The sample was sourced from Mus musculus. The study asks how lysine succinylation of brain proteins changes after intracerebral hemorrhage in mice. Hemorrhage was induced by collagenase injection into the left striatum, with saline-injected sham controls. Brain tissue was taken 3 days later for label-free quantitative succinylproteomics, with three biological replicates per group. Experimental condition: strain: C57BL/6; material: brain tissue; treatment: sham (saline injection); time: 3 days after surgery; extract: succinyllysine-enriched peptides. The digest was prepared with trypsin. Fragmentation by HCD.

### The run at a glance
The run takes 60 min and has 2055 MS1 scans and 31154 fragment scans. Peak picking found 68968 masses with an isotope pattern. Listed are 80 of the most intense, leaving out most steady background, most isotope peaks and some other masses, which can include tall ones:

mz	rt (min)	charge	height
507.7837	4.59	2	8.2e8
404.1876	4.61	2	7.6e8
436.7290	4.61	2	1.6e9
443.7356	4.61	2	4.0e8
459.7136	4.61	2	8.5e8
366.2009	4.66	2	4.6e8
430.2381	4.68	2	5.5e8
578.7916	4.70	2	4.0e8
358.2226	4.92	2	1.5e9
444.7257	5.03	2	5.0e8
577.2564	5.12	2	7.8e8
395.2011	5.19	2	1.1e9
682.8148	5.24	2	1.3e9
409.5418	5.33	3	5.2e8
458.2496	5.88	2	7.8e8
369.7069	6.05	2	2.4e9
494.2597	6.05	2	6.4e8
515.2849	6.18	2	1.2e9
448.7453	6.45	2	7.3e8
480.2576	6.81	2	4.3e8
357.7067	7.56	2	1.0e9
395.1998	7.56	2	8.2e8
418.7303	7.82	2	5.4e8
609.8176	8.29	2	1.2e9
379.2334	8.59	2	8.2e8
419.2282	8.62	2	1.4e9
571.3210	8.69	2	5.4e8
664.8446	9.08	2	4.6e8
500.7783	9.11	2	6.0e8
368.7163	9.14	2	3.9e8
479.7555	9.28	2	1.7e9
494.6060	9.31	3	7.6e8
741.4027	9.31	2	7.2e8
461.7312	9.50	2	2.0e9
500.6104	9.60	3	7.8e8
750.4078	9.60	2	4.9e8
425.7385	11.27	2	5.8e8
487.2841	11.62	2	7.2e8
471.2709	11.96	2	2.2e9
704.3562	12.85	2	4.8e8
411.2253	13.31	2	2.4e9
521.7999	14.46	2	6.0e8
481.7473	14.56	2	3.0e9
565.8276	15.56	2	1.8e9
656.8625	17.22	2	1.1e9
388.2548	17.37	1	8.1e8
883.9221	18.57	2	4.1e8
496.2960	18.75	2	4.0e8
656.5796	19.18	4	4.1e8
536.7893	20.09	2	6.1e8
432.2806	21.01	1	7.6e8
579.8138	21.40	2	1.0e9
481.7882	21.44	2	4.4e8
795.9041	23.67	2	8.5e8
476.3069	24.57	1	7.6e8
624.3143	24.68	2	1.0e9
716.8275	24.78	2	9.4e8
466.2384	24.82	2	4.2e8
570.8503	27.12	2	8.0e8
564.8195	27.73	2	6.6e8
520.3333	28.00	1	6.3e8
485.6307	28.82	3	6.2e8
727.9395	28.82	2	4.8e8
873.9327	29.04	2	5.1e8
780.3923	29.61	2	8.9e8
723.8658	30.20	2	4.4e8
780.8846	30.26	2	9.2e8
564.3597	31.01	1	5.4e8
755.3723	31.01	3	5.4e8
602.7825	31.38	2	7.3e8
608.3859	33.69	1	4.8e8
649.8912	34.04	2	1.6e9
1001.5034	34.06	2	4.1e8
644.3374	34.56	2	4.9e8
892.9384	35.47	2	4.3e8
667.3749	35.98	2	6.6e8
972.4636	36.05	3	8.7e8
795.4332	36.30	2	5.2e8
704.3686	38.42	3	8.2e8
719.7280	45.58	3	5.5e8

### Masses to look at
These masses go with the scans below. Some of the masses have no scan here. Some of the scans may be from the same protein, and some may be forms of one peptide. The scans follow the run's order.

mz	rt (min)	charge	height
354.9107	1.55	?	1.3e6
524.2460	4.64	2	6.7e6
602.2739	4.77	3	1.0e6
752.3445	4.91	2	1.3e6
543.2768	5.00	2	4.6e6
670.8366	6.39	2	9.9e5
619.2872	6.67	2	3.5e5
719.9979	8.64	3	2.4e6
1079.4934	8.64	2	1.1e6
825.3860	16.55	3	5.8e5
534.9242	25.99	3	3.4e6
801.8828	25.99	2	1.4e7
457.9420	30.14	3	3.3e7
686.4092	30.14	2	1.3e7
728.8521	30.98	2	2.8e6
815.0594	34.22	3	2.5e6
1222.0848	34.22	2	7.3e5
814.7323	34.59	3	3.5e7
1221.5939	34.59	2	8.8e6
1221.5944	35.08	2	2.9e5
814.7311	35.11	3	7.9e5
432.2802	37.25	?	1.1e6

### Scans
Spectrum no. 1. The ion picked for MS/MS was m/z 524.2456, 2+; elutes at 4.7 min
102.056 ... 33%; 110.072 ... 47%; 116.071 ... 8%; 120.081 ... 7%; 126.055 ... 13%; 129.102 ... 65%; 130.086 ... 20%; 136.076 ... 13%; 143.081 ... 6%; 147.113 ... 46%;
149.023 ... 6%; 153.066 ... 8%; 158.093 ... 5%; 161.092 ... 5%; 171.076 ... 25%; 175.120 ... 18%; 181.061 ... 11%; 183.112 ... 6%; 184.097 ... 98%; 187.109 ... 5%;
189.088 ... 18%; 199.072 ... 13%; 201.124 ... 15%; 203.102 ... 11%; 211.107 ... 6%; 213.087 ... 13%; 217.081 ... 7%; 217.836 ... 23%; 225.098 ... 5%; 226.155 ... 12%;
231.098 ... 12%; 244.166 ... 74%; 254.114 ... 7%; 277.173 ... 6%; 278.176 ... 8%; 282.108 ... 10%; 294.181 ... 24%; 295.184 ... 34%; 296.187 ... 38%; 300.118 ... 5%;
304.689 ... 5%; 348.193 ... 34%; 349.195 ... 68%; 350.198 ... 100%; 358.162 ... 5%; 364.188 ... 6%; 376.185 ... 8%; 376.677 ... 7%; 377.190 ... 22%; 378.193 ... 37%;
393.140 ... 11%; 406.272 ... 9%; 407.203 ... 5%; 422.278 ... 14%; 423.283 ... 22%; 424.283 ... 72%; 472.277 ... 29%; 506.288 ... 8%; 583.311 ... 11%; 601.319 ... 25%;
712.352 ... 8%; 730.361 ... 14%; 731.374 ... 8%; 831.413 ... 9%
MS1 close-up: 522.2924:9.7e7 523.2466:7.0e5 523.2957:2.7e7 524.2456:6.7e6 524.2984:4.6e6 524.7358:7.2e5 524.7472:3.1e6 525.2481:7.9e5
ID: ESTEEK(+100.02)PK
Chance of being right: 99%
Source protein: Brain acid soluble protein 1 (Basp1, Q91XV3)
What each peak is: [(147.113, "y_1"), (244.166, "y_2"), (472.277, "y_3"), (601.319, "y_4"), (730.361, "y_5"), (831.413, "y_6"), (217.081, "b_2"), (129.102, "y_1-H2O"), (130.086, "y_1-NH3"), (226.155, "y_2-H2O"), (583.311, "y_4-H2O"), (712.352, "y_5-H2O"), (407.203, "y_6-H2O²⁺"), (199.072, "b_2-H2O"), (300.118, "b_3-H2O"), (102.056, "a_1"), (189.088, "a_2")]

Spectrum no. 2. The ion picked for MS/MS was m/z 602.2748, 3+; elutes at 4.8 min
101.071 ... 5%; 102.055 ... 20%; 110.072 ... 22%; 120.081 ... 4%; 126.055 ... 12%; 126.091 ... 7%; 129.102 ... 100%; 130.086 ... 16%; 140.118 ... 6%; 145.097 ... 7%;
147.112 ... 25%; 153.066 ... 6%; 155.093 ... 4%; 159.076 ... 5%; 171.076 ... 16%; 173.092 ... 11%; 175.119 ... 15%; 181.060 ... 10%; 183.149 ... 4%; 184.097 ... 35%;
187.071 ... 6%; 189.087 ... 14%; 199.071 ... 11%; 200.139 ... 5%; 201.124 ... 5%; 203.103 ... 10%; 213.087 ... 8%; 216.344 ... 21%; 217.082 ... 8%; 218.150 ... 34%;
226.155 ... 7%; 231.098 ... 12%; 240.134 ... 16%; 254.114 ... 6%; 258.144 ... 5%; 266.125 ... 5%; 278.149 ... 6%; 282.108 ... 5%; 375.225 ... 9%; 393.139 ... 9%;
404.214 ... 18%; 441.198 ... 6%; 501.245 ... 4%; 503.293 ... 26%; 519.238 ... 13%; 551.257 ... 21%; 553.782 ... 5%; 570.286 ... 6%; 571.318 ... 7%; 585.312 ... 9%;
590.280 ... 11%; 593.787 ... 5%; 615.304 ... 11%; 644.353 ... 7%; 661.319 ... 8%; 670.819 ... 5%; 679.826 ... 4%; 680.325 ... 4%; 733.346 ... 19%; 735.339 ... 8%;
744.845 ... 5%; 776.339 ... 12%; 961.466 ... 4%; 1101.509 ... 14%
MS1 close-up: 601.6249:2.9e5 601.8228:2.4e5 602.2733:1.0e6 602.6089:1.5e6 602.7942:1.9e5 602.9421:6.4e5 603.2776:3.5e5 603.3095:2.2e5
ID: ESTEEKPK(+100.02)DAADGEAK
Chance of being right: 98%
Source protein: Brain acid soluble protein 1 (Basp1, Q91XV3)
What each peak is: [(147.112, "y_1"), (218.150, "y_2"), (404.214, "y_4"), (519.238, "y_5"), (590.280, "y_6"), (661.319, "y_7"), (776.339, "y_8"), (1101.509, "y_10"), (551.257, "y_10²⁺"), (615.304, "y_11²⁺"), (679.826, "y_12²⁺"), (217.082, "b_2"), (129.102, "y_1-H2O"), (130.086, "y_1-NH3"), (200.139, "y_2-H2O"), (201.124, "y_2-NH3"), (670.819, "y_12-H2O²⁺"), (735.339, "y_13-H2O²⁺"), (199.071, "b_2-H2O"), (102.055, "a_1"), (189.087, "a_2"), (441.198, "int(PK(+100.02)D)"), (680.325, "y_12²⁺ 13C")]

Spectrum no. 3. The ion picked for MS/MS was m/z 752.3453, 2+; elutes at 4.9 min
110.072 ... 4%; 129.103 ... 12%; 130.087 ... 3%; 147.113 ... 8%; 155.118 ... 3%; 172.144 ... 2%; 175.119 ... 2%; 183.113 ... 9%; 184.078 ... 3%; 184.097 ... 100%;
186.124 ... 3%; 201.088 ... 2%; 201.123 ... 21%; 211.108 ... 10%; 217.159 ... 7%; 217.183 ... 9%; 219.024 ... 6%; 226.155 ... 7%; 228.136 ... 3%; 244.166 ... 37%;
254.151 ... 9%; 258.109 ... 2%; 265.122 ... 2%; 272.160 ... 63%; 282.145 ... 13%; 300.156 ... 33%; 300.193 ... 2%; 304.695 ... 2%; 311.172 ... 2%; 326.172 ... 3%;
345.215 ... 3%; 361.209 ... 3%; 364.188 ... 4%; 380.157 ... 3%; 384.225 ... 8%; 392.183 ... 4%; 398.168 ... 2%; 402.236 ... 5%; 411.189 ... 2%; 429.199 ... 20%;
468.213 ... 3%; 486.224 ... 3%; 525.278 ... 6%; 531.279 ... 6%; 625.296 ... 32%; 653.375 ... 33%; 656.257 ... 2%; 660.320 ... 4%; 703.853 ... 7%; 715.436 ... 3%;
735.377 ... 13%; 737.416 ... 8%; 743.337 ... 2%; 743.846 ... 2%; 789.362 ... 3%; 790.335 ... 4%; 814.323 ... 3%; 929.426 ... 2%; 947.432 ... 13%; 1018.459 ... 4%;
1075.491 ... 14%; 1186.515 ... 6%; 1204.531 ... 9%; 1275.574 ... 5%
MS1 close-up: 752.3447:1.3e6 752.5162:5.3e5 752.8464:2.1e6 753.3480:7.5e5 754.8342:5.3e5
ID: K(+100.02)AEGAGTEEEGTPK
Chance of being right: 99%
Source protein: Brain acid soluble protein 1 (Basp1, Q91XV3)
What each peak is: [(147.113, "y_1"), (244.166, "y_2"), (345.215, "y_3"), (402.236, "y_4"), (531.279, "y_5"), (660.320, "y_6"), (789.362, "y_7"), (947.432, "y_9"), (1018.459, "y_10"), (1075.491, "y_11"), (1204.531, "y_12"), (1275.574, "y_13"), (300.156, "b_2"), (429.199, "b_3"), (486.224, "b_4"), (129.103, "y_1-H2O"), (130.087, "y_1-NH3"), (226.155, "y_2-H2O"), (384.225, "y_4-H2O"), (929.426, "y_9-H2O"), (1186.515, "y_12-H2O"), (282.145, "b_2-H2O"), (411.189, "b_3-H2O"), (468.213, "b_4-H2O"), (201.123, "a_1"), (272.160, "a_2"), (743.337, "prec-H2O²⁺"), (201.088, "int(AE)"), (258.109, "int(AEG)"), (743.846, "prec-H2O²⁺ 13C")]

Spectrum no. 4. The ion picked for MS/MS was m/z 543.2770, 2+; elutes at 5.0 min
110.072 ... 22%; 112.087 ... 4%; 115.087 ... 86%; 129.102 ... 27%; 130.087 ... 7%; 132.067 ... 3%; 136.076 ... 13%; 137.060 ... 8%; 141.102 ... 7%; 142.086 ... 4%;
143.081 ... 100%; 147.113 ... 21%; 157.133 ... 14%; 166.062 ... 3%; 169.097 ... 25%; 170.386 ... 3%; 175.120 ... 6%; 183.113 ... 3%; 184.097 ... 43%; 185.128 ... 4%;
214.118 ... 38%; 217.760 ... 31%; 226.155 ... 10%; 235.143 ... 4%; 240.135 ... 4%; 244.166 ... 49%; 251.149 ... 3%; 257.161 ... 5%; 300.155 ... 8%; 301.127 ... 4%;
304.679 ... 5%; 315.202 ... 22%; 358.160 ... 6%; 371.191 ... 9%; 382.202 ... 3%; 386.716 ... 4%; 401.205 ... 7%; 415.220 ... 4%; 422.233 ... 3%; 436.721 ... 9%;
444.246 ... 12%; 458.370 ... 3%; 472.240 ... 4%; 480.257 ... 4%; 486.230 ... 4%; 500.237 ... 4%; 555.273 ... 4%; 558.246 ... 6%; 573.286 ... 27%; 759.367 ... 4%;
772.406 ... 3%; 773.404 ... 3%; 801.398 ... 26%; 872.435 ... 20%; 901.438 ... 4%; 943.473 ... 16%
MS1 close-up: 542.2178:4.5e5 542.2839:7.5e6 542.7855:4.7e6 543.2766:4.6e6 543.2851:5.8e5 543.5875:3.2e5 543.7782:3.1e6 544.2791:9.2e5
ID: AAAAK(+100.02)EEAPK
Chance of being right: 99%
Source protein: Brain acid soluble protein 1 (Basp1, Q91XV3)
What each peak is: [(147.113, "y_1"), (244.166, "y_2"), (315.202, "y_3"), (444.246, "y_4"), (573.286, "y_5"), (801.398, "y_6"), (401.205, "y_6²⁺"), (872.435, "y_7"), (436.721, "y_7²⁺"), (943.473, "y_8"), (472.240, "y_8²⁺"), (143.081, "b_2"), (214.118, "b_3"), (129.102, "y_1-H2O"), (130.087, "y_1-NH3"), (226.155, "y_2-H2O"), (555.273, "y_5-H2O"), (115.087, "a_2"), (141.102, "int(AP-CO)"), (169.097, "int(AP)"), (300.155, "int(AK(+100.02))"), (358.160, "int(K(+100.02)E)"), (371.191, "int(AAK(+100.02))"), (500.237, "int(AAK(+100.02)E)")]

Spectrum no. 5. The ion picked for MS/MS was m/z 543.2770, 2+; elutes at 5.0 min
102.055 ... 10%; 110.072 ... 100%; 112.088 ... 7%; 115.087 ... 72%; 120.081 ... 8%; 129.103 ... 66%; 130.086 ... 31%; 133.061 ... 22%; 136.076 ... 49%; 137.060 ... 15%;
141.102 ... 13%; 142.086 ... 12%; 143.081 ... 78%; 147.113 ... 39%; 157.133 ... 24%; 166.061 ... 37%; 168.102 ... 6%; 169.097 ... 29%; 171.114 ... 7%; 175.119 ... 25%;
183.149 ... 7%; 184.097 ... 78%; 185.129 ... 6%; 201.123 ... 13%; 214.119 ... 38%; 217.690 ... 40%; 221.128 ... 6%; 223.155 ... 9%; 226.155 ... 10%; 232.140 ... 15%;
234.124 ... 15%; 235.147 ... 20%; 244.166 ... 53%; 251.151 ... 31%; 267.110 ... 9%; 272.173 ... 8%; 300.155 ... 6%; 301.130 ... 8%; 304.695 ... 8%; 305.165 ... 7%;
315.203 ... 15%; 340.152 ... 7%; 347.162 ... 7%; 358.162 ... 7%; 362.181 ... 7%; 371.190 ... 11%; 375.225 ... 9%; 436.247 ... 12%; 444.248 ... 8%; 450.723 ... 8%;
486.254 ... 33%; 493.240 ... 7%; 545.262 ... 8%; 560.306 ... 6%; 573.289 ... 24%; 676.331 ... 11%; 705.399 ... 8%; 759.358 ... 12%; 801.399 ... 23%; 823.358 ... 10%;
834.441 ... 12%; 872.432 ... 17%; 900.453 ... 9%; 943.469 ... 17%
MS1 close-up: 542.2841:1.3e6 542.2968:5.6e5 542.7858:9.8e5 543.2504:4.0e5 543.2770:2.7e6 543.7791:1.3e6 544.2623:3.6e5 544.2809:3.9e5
The same precursor as scan 4 and at about the same time. Recurring here: scan 4's y_1, y_2, y_3, y_4, y_5, y_6, y_7 and y_8.
ID: AAAAK(+100.02)EEAPK
Chance of being right: 99%
Source protein: Brain acid soluble protein 1 (Basp1, Q91XV3)
What each peak is: [(147.113, "y_1"), (244.166, "y_2"), (315.203, "y_3"), (444.248, "y_4"), (573.289, "y_5"), (801.399, "y_6"), (872.432, "y_7"), (943.469, "y_8"), (143.081, "b_2"), (214.119, "b_3"), (129.103, "y_1-H2O"), (130.086, "y_1-NH3"), (226.155, "y_2-H2O"), (115.087, "a_2"), (371.190, "int(AAK(+100.02))"), (102.055, "imm E")]

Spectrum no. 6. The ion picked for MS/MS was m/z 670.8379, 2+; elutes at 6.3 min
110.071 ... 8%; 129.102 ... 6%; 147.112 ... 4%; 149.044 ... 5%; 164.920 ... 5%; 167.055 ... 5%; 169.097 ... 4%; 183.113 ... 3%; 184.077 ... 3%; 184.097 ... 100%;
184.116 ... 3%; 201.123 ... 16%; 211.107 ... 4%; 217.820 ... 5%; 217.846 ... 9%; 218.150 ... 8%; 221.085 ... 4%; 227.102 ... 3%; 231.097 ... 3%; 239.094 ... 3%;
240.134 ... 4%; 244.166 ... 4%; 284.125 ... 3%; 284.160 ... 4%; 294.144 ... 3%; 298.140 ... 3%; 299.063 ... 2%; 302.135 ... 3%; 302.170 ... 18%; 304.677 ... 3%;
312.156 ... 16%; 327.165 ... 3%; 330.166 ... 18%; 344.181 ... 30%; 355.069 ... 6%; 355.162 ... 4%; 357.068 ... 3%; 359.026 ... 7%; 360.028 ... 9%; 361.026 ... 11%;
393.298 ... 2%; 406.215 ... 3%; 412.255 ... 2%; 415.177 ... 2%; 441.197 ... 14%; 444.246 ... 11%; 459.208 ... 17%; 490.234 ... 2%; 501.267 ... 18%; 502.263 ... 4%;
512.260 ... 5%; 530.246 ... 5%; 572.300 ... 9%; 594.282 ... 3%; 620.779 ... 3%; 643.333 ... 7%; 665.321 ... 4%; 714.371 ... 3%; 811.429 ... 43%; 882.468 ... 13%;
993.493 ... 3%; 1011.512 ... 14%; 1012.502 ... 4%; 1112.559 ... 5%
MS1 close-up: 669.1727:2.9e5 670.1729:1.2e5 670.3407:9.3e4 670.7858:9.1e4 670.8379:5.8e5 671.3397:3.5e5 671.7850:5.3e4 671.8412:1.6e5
ID: K(+100.02)TEAPAAAGPEAK
Chance of being right: 99%
Source protein: Brain acid soluble protein 1 (Basp1, Q91XV3)
What each peak is: [(147.112, "y_1"), (218.150, "y_2"), (444.246, "y_4"), (501.267, "y_5"), (572.300, "y_6"), (643.333, "y_7"), (714.371, "y_8"), (811.429, "y_9"), (406.215, "y_9²⁺"), (882.468, "y_10"), (1011.512, "y_11"), (1112.559, "y_12"), (330.166, "b_2"), (459.208, "b_3"), (530.246, "b_4"), (129.102, "y_1-H2O"), (993.493, "y_11-H2O"), (312.156, "b_2-H2O"), (441.197, "b_3-H2O"), (201.123, "a_1"), (302.170, "a_2"), (169.097, "int(AP)"), (227.102, "int(PE)"), (231.097, "int(TE)"), (240.134, "int(APA)"), (284.125, "int(GPE)"), (298.140, "int(EAP)"), (302.135, "int(TEA)"), (355.162, "int(AGPE)")]

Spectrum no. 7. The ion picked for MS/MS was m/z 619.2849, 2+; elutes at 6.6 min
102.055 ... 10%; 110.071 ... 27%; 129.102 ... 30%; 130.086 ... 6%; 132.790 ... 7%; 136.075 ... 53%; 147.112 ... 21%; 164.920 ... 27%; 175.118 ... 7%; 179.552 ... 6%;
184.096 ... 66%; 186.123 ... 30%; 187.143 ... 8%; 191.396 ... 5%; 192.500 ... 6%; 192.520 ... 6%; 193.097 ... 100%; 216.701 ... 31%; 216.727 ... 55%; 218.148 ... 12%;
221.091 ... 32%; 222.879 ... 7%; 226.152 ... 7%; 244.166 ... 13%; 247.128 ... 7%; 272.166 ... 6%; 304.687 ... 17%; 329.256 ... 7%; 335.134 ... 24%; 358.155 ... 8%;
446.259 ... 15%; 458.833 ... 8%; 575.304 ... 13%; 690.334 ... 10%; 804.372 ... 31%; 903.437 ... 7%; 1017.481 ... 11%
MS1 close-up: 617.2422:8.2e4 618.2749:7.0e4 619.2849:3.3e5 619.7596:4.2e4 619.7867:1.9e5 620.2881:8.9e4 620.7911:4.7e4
ID: GYNVNDEK(+100.02)AK
Chance of being right: 90%
Source protein: Brain acid soluble protein 1 (Basp1, Q91XV3)
What each peak is: [(147.112, "y_1"), (218.148, "y_2"), (446.259, "y_3"), (575.304, "y_4"), (690.334, "y_5"), (804.372, "y_6"), (903.437, "y_7"), (1017.481, "y_8"), (221.091, "b_2"), (335.134, "b_3"), (129.102, "y_1-H2O"), (130.086, "y_1-NH3"), (193.097, "a_2"), (102.055, "imm E"), (136.075, "imm Y")]

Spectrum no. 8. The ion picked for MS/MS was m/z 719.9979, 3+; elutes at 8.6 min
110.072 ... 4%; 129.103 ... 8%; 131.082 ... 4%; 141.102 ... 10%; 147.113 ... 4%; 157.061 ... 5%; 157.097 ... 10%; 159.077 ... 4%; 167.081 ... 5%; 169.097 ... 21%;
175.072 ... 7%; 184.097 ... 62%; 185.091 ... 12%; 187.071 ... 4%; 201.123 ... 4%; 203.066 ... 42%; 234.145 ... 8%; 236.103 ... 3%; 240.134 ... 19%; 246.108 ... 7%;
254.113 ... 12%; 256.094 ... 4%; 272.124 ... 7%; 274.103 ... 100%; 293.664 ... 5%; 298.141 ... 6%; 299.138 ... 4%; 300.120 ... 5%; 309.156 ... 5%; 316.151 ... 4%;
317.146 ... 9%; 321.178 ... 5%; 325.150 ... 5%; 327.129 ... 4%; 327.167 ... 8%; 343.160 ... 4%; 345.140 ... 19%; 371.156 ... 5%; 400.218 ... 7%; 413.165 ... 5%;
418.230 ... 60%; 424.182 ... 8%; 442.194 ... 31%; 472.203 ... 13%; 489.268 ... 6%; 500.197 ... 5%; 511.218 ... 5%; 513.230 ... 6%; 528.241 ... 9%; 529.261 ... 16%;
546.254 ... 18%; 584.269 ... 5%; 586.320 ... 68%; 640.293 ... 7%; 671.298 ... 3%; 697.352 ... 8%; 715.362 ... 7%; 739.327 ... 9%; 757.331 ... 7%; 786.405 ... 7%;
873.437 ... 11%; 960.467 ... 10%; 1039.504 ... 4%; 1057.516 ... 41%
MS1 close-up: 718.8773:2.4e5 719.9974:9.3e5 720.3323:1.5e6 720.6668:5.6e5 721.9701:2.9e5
ID: SDAAPAASDSK(+100.02)PSSAEPAPSSK
Chance of being right: 99%
Source protein: Brain acid soluble protein 1 (Basp1, Q91XV3)
What each peak is: [(147.113, "y_1"), (234.145, "y_2"), (321.178, "y_3"), (418.230, "y_4"), (489.268, "y_5"), (586.320, "y_6"), (293.664, "y_6²⁺"), (715.362, "y_7"), (786.405, "y_8"), (873.437, "y_9"), (960.467, "y_10"), (1057.516, "y_11"), (529.261, "y_11²⁺"), (203.066, "b_2"), (274.103, "b_3"), (345.140, "b_4"), (442.194, "b_5"), (513.230, "b_6"), (584.269, "b_7"), (671.298, "b_8"), (129.103, "y_1-H2O"), (400.218, "y_4-H2O"), (697.352, "y_7-H2O"), (1039.504, "y_11-H2O"), (256.094, "b_3-H2O"), (327.129, "b_4-H2O"), (424.182, "b_5-H2O"), (175.072, "a_2"), (246.108, "a_3"), (317.146, "a_4"), (131.082, "int(AS-CO)"), (141.102, "int(AP-CO)"), (157.097, "int(PS-CO)"), (159.077, "int(AS)"), (167.081, "int(PS-H2O)"), (169.097, "int(AP)"), (185.091, "int(PS)"), (187.071, "int(DA)"), (240.134, "int(AAP)"), (254.113, "int(PSS-H2O)"), (272.124, "int(PSS)"), (298.141, "int(AEP)"), (316.151, "int(SK(+100.02))"), (327.167, "int(PAAS)"), (343.160, "int(PSSA)"), (472.203, "int(PSSAE)")]

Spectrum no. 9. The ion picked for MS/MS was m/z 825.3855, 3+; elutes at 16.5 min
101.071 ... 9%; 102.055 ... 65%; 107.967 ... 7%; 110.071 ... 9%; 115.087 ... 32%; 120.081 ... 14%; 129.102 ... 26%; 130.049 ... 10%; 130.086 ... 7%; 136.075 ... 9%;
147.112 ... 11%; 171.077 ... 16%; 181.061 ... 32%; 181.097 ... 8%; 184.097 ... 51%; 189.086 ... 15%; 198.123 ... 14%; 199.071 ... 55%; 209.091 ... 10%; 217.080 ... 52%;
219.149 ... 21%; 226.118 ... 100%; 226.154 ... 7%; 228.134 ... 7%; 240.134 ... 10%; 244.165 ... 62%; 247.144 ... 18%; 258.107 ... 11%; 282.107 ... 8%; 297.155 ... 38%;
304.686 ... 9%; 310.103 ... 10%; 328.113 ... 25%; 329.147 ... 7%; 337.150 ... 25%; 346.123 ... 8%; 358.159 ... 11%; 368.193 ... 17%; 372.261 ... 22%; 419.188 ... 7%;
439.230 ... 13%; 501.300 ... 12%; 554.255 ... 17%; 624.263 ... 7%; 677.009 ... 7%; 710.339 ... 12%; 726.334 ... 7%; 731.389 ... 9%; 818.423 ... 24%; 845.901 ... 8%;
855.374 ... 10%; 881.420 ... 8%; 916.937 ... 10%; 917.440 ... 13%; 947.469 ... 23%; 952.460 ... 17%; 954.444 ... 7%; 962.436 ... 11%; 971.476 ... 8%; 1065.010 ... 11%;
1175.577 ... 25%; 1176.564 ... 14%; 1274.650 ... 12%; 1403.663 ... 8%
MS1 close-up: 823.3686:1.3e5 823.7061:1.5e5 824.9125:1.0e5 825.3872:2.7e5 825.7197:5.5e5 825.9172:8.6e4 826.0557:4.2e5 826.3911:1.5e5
Compared with scan 1, this peptide measures about 1426.66 Da heavier. The peaks in common include scan 1's b_2, y_1 and y_2.
ID: ESEPQAAADATEVK(+100.02)ESTEEKPK
Chance of being right: 99%
Source protein: Brain acid soluble protein 1 (Basp1, Q91XV3)
What each peak is: [(147.112, "y_1"), (244.165, "y_2"), (372.261, "y_3"), (501.300, "y_4"), (731.389, "y_6"), (818.423, "y_7"), (947.469, "y_8"), (1175.577, "y_9"), (1274.650, "y_10"), (845.901, "y_14²⁺"), (881.420, "y_15²⁺"), (916.937, "y_16²⁺"), (952.460, "y_17²⁺"), (1065.010, "y_19²⁺"), (710.339, "y_19³⁺"), (217.080, "b_2"), (346.123, "b_3"), (129.102, "y_1-H2O"), (130.086, "y_1-NH3"), (226.154, "y_2-H2O"), (199.071, "b_2-H2O"), (328.113, "b_3-H2O"), (624.263, "b_6-H2O"), (102.055, "a_1"), (189.086, "a_2"), (198.123, "int(PQ-CO)"), (226.118, "int(PQ)"), (258.107, "int(AAD)"), (297.155, "int(PQA)"), (358.159, "int(K(+100.02)E)"), (368.193, "int(PQAA)"), (439.230, "int(PQAAA)"), (554.255, "int(PQAAAD)"), (101.071, "imm Q"), (917.440, "y_16²⁺ 13C")]

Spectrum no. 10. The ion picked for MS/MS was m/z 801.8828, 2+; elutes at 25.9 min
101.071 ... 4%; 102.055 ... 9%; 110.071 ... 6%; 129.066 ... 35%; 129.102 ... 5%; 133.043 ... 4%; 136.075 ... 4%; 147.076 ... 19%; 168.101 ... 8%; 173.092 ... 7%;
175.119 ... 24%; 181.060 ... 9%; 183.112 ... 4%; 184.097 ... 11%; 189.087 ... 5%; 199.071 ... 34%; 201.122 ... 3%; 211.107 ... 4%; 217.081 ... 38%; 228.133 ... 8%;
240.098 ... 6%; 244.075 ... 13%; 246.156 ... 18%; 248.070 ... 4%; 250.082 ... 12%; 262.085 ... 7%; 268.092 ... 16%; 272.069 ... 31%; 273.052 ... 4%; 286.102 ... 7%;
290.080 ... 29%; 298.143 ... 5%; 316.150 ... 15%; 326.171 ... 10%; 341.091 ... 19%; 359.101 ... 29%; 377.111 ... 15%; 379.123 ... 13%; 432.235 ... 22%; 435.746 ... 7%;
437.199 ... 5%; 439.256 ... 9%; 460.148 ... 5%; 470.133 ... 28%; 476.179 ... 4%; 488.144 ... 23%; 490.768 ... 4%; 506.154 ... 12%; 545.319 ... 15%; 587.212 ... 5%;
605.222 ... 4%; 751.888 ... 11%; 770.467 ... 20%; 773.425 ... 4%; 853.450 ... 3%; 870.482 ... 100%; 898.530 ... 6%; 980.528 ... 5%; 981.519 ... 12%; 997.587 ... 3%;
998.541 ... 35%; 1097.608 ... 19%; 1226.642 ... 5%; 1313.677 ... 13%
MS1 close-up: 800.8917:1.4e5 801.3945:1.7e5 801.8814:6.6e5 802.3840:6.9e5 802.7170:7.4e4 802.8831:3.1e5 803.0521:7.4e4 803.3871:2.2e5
ID: EC(+57.02)SEVQPK(+100.02)LWAR
Chance of being right: 99%
Source protein: NADH dehydrogenase [ubiquinone] 1 alpha subcomplex subunit 2 (Ndufa2, Q9CQ75)
What each peak is: [(175.119, "y_1"), (246.156, "y_2"), (432.235, "y_3"), (545.319, "y_4"), (773.425, "y_5"), (870.482, "y_6"), (435.746, "y_6²⁺"), (998.541, "y_7"), (1097.608, "y_8"), (1226.642, "y_9"), (1313.677, "y_10"), (290.080, "b_2"), (377.111, "b_3"), (506.154, "b_4"), (605.222, "b_5"), (853.450, "y_6-NH3"), (981.519, "y_7-NH3"), (272.069, "b_2-H2O"), (359.101, "b_3-H2O"), (488.144, "b_4-H2O"), (587.212, "b_5-H2O"), (102.055, "a_1"), (262.085, "a_2"), (189.087, "int(SE-CO)"), (199.071, "int(SE-H2O)"), (217.081, "int(SE)"), (228.133, "int(VQ)"), (248.070, "int(C(+57.02)S)"), (316.150, "int(SEV)"), (326.171, "int(PK(+100.02))"), (439.256, "int(PK(+100.02)L)"), (476.179, "int(C(+57.02)SEV)"), (101.071, "imm Q"), (133.043, "imm C(cam)")]

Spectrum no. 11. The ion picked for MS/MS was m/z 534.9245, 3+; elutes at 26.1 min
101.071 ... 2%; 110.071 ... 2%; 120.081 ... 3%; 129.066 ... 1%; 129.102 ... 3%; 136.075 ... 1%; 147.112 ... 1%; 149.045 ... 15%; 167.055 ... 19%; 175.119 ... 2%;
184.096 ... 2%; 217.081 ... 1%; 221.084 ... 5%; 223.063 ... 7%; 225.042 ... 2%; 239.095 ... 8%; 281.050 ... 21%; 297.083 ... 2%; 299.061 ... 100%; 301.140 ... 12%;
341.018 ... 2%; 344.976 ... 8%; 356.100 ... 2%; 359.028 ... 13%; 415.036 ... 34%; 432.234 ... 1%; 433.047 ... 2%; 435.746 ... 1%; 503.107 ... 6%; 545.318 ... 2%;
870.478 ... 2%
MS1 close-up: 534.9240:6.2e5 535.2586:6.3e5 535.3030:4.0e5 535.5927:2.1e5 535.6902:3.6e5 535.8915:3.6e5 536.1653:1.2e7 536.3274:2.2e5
The same neutral mass as scan 10, in a different charge state and at about the same time. The peaks in common include scan 10's y_1, y_3, y_4, y_6 and y_6²⁺.
ID: EC(+57.02)SEVQPK(+100.02)LWAR
Chance of being right: 90%
Source protein: NADH dehydrogenase [ubiquinone] 1 alpha subcomplex subunit 2 (Ndufa2, Q9CQ75)
What each peak is: [(175.119, "y_1"), (432.234, "y_3"), (545.318, "y_4"), (870.478, "y_6"), (435.746, "y_6²⁺"), (101.071, "imm Q")]

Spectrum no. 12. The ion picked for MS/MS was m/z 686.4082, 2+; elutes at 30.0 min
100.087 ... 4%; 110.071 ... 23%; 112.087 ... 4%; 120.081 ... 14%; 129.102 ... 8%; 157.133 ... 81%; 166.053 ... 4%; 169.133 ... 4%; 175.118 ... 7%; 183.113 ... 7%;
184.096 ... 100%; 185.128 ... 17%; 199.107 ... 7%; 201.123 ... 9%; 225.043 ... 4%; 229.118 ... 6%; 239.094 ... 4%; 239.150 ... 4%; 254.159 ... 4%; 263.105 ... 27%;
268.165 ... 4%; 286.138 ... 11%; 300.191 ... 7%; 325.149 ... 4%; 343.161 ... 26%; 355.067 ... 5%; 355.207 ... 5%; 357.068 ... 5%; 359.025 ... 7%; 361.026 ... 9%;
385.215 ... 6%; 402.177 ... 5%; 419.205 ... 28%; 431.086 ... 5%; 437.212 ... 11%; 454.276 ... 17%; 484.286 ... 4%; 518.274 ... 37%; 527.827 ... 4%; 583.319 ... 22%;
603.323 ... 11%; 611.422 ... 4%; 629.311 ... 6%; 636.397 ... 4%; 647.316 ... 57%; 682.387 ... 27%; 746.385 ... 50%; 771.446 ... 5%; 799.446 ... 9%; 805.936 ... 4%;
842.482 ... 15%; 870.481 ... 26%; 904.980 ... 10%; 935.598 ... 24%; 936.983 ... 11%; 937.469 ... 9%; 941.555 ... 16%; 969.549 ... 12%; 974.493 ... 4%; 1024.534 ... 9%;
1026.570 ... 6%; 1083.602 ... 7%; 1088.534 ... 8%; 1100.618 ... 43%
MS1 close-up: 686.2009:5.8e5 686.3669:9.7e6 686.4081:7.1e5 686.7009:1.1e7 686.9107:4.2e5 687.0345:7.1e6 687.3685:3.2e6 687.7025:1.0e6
ID: K(+100.02)AHPNLPILIR
Chance of being right: 90%
Source protein: NADH dehydrogenase [ubiquinone] 1 alpha subcomplex subunit 2 (Ndufa2, Q9CQ75)
What each peak is: [(175.118, "y_1"), (611.422, "y_5"), (935.598, "y_8"), (437.212, "b_3"), (419.205, "b_3-H2O"), (201.123, "a_1"), (110.071, "imm H"), (112.087, "imm R-NH3")]

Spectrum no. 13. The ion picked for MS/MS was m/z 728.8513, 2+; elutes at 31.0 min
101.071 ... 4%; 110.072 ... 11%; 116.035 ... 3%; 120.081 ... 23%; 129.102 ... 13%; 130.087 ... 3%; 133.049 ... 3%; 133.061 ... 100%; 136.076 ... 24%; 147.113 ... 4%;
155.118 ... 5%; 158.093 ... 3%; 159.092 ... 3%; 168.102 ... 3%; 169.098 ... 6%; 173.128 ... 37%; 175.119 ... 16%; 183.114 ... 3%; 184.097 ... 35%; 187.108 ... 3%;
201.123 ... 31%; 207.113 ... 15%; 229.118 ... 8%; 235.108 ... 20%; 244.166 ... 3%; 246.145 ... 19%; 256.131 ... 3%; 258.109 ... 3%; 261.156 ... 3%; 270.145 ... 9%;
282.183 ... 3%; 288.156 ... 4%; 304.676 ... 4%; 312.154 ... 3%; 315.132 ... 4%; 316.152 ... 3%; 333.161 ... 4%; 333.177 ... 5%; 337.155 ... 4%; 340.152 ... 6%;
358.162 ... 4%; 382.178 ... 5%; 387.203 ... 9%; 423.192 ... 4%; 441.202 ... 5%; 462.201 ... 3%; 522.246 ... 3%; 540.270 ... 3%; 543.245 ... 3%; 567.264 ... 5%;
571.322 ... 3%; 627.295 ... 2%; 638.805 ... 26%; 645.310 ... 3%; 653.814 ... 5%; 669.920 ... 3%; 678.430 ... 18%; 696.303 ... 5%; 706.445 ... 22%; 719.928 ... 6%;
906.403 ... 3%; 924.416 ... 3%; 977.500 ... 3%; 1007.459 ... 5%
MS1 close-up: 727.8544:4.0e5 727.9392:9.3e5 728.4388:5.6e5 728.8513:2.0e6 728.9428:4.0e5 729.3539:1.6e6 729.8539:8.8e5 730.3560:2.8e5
ID: YAFGQEK(+100.02)TVSLN
Chance of being right: 90%
Source protein: NADH dehydrogenase [ubiquinone] 1 alpha subcomplex subunit 2 (Ndufa2, Q9CQ75)
What each peak is: [(133.061, "y_1"), (246.145, "y_2"), (333.177, "y_3"), (235.108, "b_2"), (382.178, "b_3"), (567.264, "b_5"), (696.303, "b_6"), (924.416, "b_7"), (116.035, "y_1-NH3"), (229.118, "y_2-NH3"), (316.152, "y_3-NH3"), (638.805, "y_11-NH3²⁺"), (906.403, "b_7-H2O"), (1007.459, "b_8-H2O"), (653.814, "b_11-H2O²⁺"), (207.113, "a_2"), (169.098, "int(VS-H2O)"), (173.128, "int(TV-CO)"), (183.114, "int(TV-H2O)"), (187.108, "int(VS)"), (201.123, "int(TV)"), (258.109, "int(QE)"), (270.145, "int(TVS-H2O)"), (288.156, "int(TVS)"), (315.132, "int(GQE)"), (340.152, "int(EK(+100.02)-H2O)"), (358.162, "int(EK(+100.02))"), (462.201, "int(FGQE)"), (543.245, "int(GQEK(+100.02))"), (101.071, "imm Q"), (120.081, "imm F"), (136.076, "imm Y")]

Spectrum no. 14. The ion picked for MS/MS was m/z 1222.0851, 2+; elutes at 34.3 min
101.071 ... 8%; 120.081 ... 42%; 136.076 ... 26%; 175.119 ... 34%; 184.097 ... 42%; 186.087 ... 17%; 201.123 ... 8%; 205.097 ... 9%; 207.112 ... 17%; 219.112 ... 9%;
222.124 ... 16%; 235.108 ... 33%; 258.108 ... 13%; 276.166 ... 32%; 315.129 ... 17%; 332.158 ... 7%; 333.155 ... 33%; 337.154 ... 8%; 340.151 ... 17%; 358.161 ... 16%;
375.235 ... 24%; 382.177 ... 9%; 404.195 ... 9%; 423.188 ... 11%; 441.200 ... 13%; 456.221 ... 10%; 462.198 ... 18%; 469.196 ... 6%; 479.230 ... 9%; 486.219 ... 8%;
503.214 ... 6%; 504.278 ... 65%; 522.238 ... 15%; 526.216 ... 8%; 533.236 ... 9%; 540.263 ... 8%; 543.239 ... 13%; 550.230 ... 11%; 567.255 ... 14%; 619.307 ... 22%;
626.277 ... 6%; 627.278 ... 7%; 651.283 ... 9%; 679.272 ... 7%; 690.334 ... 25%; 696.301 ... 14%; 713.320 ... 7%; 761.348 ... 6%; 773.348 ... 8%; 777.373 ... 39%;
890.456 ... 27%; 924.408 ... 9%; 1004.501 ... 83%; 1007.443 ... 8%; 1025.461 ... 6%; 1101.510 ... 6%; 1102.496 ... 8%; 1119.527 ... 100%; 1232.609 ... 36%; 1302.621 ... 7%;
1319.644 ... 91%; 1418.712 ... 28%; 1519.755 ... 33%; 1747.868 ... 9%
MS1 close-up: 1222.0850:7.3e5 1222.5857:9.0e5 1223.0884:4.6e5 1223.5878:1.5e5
Against scan 13, this peptide measures about 986.47 Da heavier. The peaks in common include that scan's b_2, b_3, b_5, b_6 and b_7. Moved by the same mass: that scan's y_1 to 1119.527 (y_10 here), y_2 to 1232.609 (y_11 here), y_3 to 1319.644 (y_12 here).
ID: YAFGQEK(+100.02)TVSLN(+0.98)NLSADEVTR
Chance of being right: 90%
Source protein: NADH dehydrogenase [ubiquinone] 1 alpha subcomplex subunit 2 (Ndufa2, Q9CQ75)
What each peak is: [(175.119, "y_1"), (276.166, "y_2"), (375.235, "y_3"), (504.278, "y_4"), (619.307, "y_5"), (690.334, "y_6"), (777.373, "y_7"), (890.456, "y_8"), (1004.501, "y_9"), (1119.527, "y_10"), (1232.609, "y_11"), (1319.644, "y_12"), (1418.712, "y_13"), (1519.755, "y_14"), (1747.868, "y_15"), (235.108, "b_2"), (382.177, "b_3"), (567.255, "b_5"), (696.301, "b_6"), (924.408, "b_7"), (1025.461, "b_8"), (1101.510, "y_10-H2O"), (1102.496, "y_10-NH3"), (1302.621, "y_12-NH3"), (550.230, "b_5-NH3"), (679.272, "b_6-NH3"), (1007.443, "b_8-H2O"), (207.112, "a_2"), (186.087, "int(GQ)"), (201.123, "int(TV)"), (205.097, "int(FG)"), (219.112, "int(AF)"), (258.108, "int(QE)"), (315.129, "int(GQE)"), (333.155, "int(FGQ)"), (340.151, "int(EK(+100.02)-H2O)"), (358.161, "int(EK(+100.02))"), (404.195, "int(AFGQ)"), (462.198, "int(FGQE)"), (486.219, "int(QEK(+100.02))"), (543.239, "int(GQEK(+100.02))"), (101.071, "imm Q"), (120.081, "imm F"), (136.076, "imm Y")]

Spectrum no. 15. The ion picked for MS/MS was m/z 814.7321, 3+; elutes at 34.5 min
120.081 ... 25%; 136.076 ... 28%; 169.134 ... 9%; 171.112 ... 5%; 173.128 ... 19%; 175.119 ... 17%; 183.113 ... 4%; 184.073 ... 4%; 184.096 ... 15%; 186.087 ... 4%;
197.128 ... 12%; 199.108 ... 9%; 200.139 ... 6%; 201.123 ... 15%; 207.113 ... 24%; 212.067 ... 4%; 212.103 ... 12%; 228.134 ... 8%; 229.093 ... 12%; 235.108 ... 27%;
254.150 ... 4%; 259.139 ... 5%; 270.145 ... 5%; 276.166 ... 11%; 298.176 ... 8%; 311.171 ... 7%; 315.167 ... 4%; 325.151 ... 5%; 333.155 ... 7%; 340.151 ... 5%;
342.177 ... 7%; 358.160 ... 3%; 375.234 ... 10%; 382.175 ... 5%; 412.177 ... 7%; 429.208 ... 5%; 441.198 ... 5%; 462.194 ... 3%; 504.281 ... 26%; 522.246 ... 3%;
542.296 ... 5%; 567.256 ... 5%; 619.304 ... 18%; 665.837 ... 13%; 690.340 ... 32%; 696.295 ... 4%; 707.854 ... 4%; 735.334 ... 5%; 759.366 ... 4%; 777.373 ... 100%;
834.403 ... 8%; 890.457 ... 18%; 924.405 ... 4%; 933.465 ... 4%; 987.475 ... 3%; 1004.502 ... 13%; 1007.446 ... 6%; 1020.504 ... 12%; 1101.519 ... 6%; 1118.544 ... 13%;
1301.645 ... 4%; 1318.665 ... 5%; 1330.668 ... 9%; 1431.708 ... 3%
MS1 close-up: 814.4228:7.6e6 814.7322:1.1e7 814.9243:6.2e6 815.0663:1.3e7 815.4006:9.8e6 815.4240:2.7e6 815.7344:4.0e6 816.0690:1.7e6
Against scan 14, the neutral mass is about 0.98 Da lighter. Shared peaks include that scan's y_2, y_3, y_4, y_5, y_6, y_7, y_8 and y_9. Moved by the same mass: scan 14's y_10 to 1118.544, y_12 to 1318.665.
ID: YAFGQEK(+100.02)TVSLNNLSADEVTR
Chance of being right: 99%
Source protein: NADH dehydrogenase [ubiquinone] 1 alpha subcomplex subunit 2 (Ndufa2, Q9CQ75)
What each peak is: [(175.119, "y_1"), (276.166, "y_2"), (375.234, "y_3"), (504.281, "y_4"), (619.304, "y_5"), (690.340, "y_6"), (777.373, "y_7"), (890.457, "y_8"), (1004.502, "y_9"), (1118.544, "y_10"), (1318.665, "y_12"), (235.108, "b_2"), (382.175, "b_3"), (567.256, "b_5"), (696.295, "b_6"), (924.405, "b_7"), (259.139, "y_2-NH3"), (759.366, "y_7-H2O"), (987.475, "y_9-NH3"), (1101.519, "y_10-NH3"), (1007.446, "b_8-H2O"), (207.113, "a_2"), (173.128, "int(TV-CO)"), (183.113, "int(TV-H2O)"), (186.087, "int(GQ)"), (200.139, "int(LN-CO)"), (201.123, "int(TV)"), (228.134, "int(LN)"), (229.093, "int(NN)"), (315.167, "int(SLN)"), (333.155, "int(FGQ)"), (340.151, "int(EK(+100.02)-H2O)"), (342.177, "int(LNN)"), (358.160, "int(EK(+100.02))"), (429.208, "int(SLNN)"), (120.081, "imm F"), (136.076, "imm Y")]

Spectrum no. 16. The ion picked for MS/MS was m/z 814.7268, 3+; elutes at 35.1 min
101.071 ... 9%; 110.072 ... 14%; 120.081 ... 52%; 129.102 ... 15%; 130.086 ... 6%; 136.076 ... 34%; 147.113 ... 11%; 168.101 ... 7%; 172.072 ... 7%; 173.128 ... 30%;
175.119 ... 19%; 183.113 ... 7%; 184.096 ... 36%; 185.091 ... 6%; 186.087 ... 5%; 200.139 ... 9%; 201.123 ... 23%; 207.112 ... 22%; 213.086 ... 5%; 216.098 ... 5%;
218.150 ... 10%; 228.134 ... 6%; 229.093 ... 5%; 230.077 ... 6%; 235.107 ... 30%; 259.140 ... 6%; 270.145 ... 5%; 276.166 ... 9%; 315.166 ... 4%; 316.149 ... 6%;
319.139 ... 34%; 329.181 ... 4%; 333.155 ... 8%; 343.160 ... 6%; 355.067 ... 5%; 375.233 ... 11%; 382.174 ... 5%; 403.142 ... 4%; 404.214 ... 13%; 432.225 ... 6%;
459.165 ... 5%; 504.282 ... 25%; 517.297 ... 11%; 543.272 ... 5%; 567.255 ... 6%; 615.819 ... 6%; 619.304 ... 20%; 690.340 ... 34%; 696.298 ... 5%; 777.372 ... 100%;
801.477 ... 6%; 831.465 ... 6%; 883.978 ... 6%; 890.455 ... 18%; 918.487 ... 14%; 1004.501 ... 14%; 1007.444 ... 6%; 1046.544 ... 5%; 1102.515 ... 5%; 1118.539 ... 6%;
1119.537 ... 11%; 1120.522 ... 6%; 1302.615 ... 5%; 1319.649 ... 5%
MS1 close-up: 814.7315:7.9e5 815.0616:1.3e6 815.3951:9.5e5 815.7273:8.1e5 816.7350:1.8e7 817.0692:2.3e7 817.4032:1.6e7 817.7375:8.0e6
Same precursor as scan 15. Recurring here: scan 15's y_3, y_4, y_5, y_6, y_7, y_8, y_9 and y_10.
ID: YAFGQEK(+100.02)TVSLNNLSADEVTR
Chance of being right: 90%
Source protein: NADH dehydrogenase [ubiquinone] 1 alpha subcomplex subunit 2 (Ndufa2, Q9CQ75)
What each peak is: [(175.119, "y_1"), (276.166, "y_2"), (375.233, "y_3"), (504.282, "y_4"), (619.304, "y_5"), (690.340, "y_6"), (777.372, "y_7"), (890.455, "y_8"), (1004.501, "y_9"), (1118.539, "y_10"), (235.107, "b_2"), (382.174, "b_3"), (567.255, "b_5"), (696.298, "b_6"), (259.140, "y_2-NH3"), (1007.444, "b_8-H2O"), (207.112, "a_2"), (173.128, "int(TV-CO)"), (183.113, "int(TV-H2O)"), (186.087, "int(GQ)"), (200.139, "int(LN-CO)"), (201.123, "int(TV)"), (228.134, "int(LN)"), (229.093, "int(NN)"), (315.166, "int(SLN)"), (333.155, "int(FGQ)"), (403.142, "int(SADE)"), (101.071, "imm Q"), (120.081, "imm F"), (136.076, "imm Y")]

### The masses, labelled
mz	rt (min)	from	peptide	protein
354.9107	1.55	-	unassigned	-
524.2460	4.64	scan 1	ESTEEK(+100.02)PK	Basp1
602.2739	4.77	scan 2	ESTEEKPK(+100.02)DAADGEAK	Basp1
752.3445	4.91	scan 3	K(+100.02)AEGAGTEEEGTPK	Basp1
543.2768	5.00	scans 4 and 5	AAAAK(+100.02)EEAPK	Basp1
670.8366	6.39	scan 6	K(+100.02)TEAPAAAGPEAK	Basp1
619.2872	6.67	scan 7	GYNVNDEK(+100.02)AK	Basp1
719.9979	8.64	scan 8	SDAAPAASDSK(+100.02)PSSAEPAPSSK	Basp1
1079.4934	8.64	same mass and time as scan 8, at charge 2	SDAAPAASDSK(+100.02)PSSAEPAPSSK	Basp1
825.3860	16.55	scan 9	ESEPQAAADATEVK(+100.02)ESTEEKPK	Basp1
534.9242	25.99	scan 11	EC(+57.02)SEVQPK(+100.02)LWAR	Ndufa2
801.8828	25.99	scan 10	EC(+57.02)SEVQPK(+100.02)LWAR	Ndufa2
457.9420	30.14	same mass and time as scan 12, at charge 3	K(+100.02)AHPNLPILIR	Ndufa2
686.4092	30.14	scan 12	K(+100.02)AHPNLPILIR	Ndufa2
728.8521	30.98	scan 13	YAFGQEK(+100.02)TVSLN	Ndufa2
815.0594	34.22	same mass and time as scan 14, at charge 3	YAFGQEK(+100.02)TVSLN(+0.98)NLSADEVTR	Ndufa2
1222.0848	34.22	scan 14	YAFGQEK(+100.02)TVSLN(+0.98)NLSADEVTR	Ndufa2
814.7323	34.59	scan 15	YAFGQEK(+100.02)TVSLNNLSADEVTR	Ndufa2
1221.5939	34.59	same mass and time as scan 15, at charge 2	YAFGQEK(+100.02)TVSLNNLSADEVTR	Ndufa2
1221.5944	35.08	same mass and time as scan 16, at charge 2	YAFGQEK(+100.02)TVSLNNLSADEVTR	Ndufa2
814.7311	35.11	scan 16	YAFGQEK(+100.02)TVSLNNLSADEVTR	Ndufa2
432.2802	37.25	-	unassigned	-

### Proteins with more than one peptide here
- Scans 1, 2, 3, 4, 5, 6, 7, 8 and 9: 8 peptides of Brain acid soluble protein 1 (Basp1, Q91XV3). These scans cover residues 11-20, 25-68, 77-86 and 147-181 of its 226 residues.
- Scans 10, 11, 12, 13, 14, 15 and 16: 4 peptides of NADH dehydrogenase [ubiquinone] 1 alpha subcomplex subunit 2 (Ndufa2, Q9CQ75). These scans cover residues 46-89 of its 99 residues.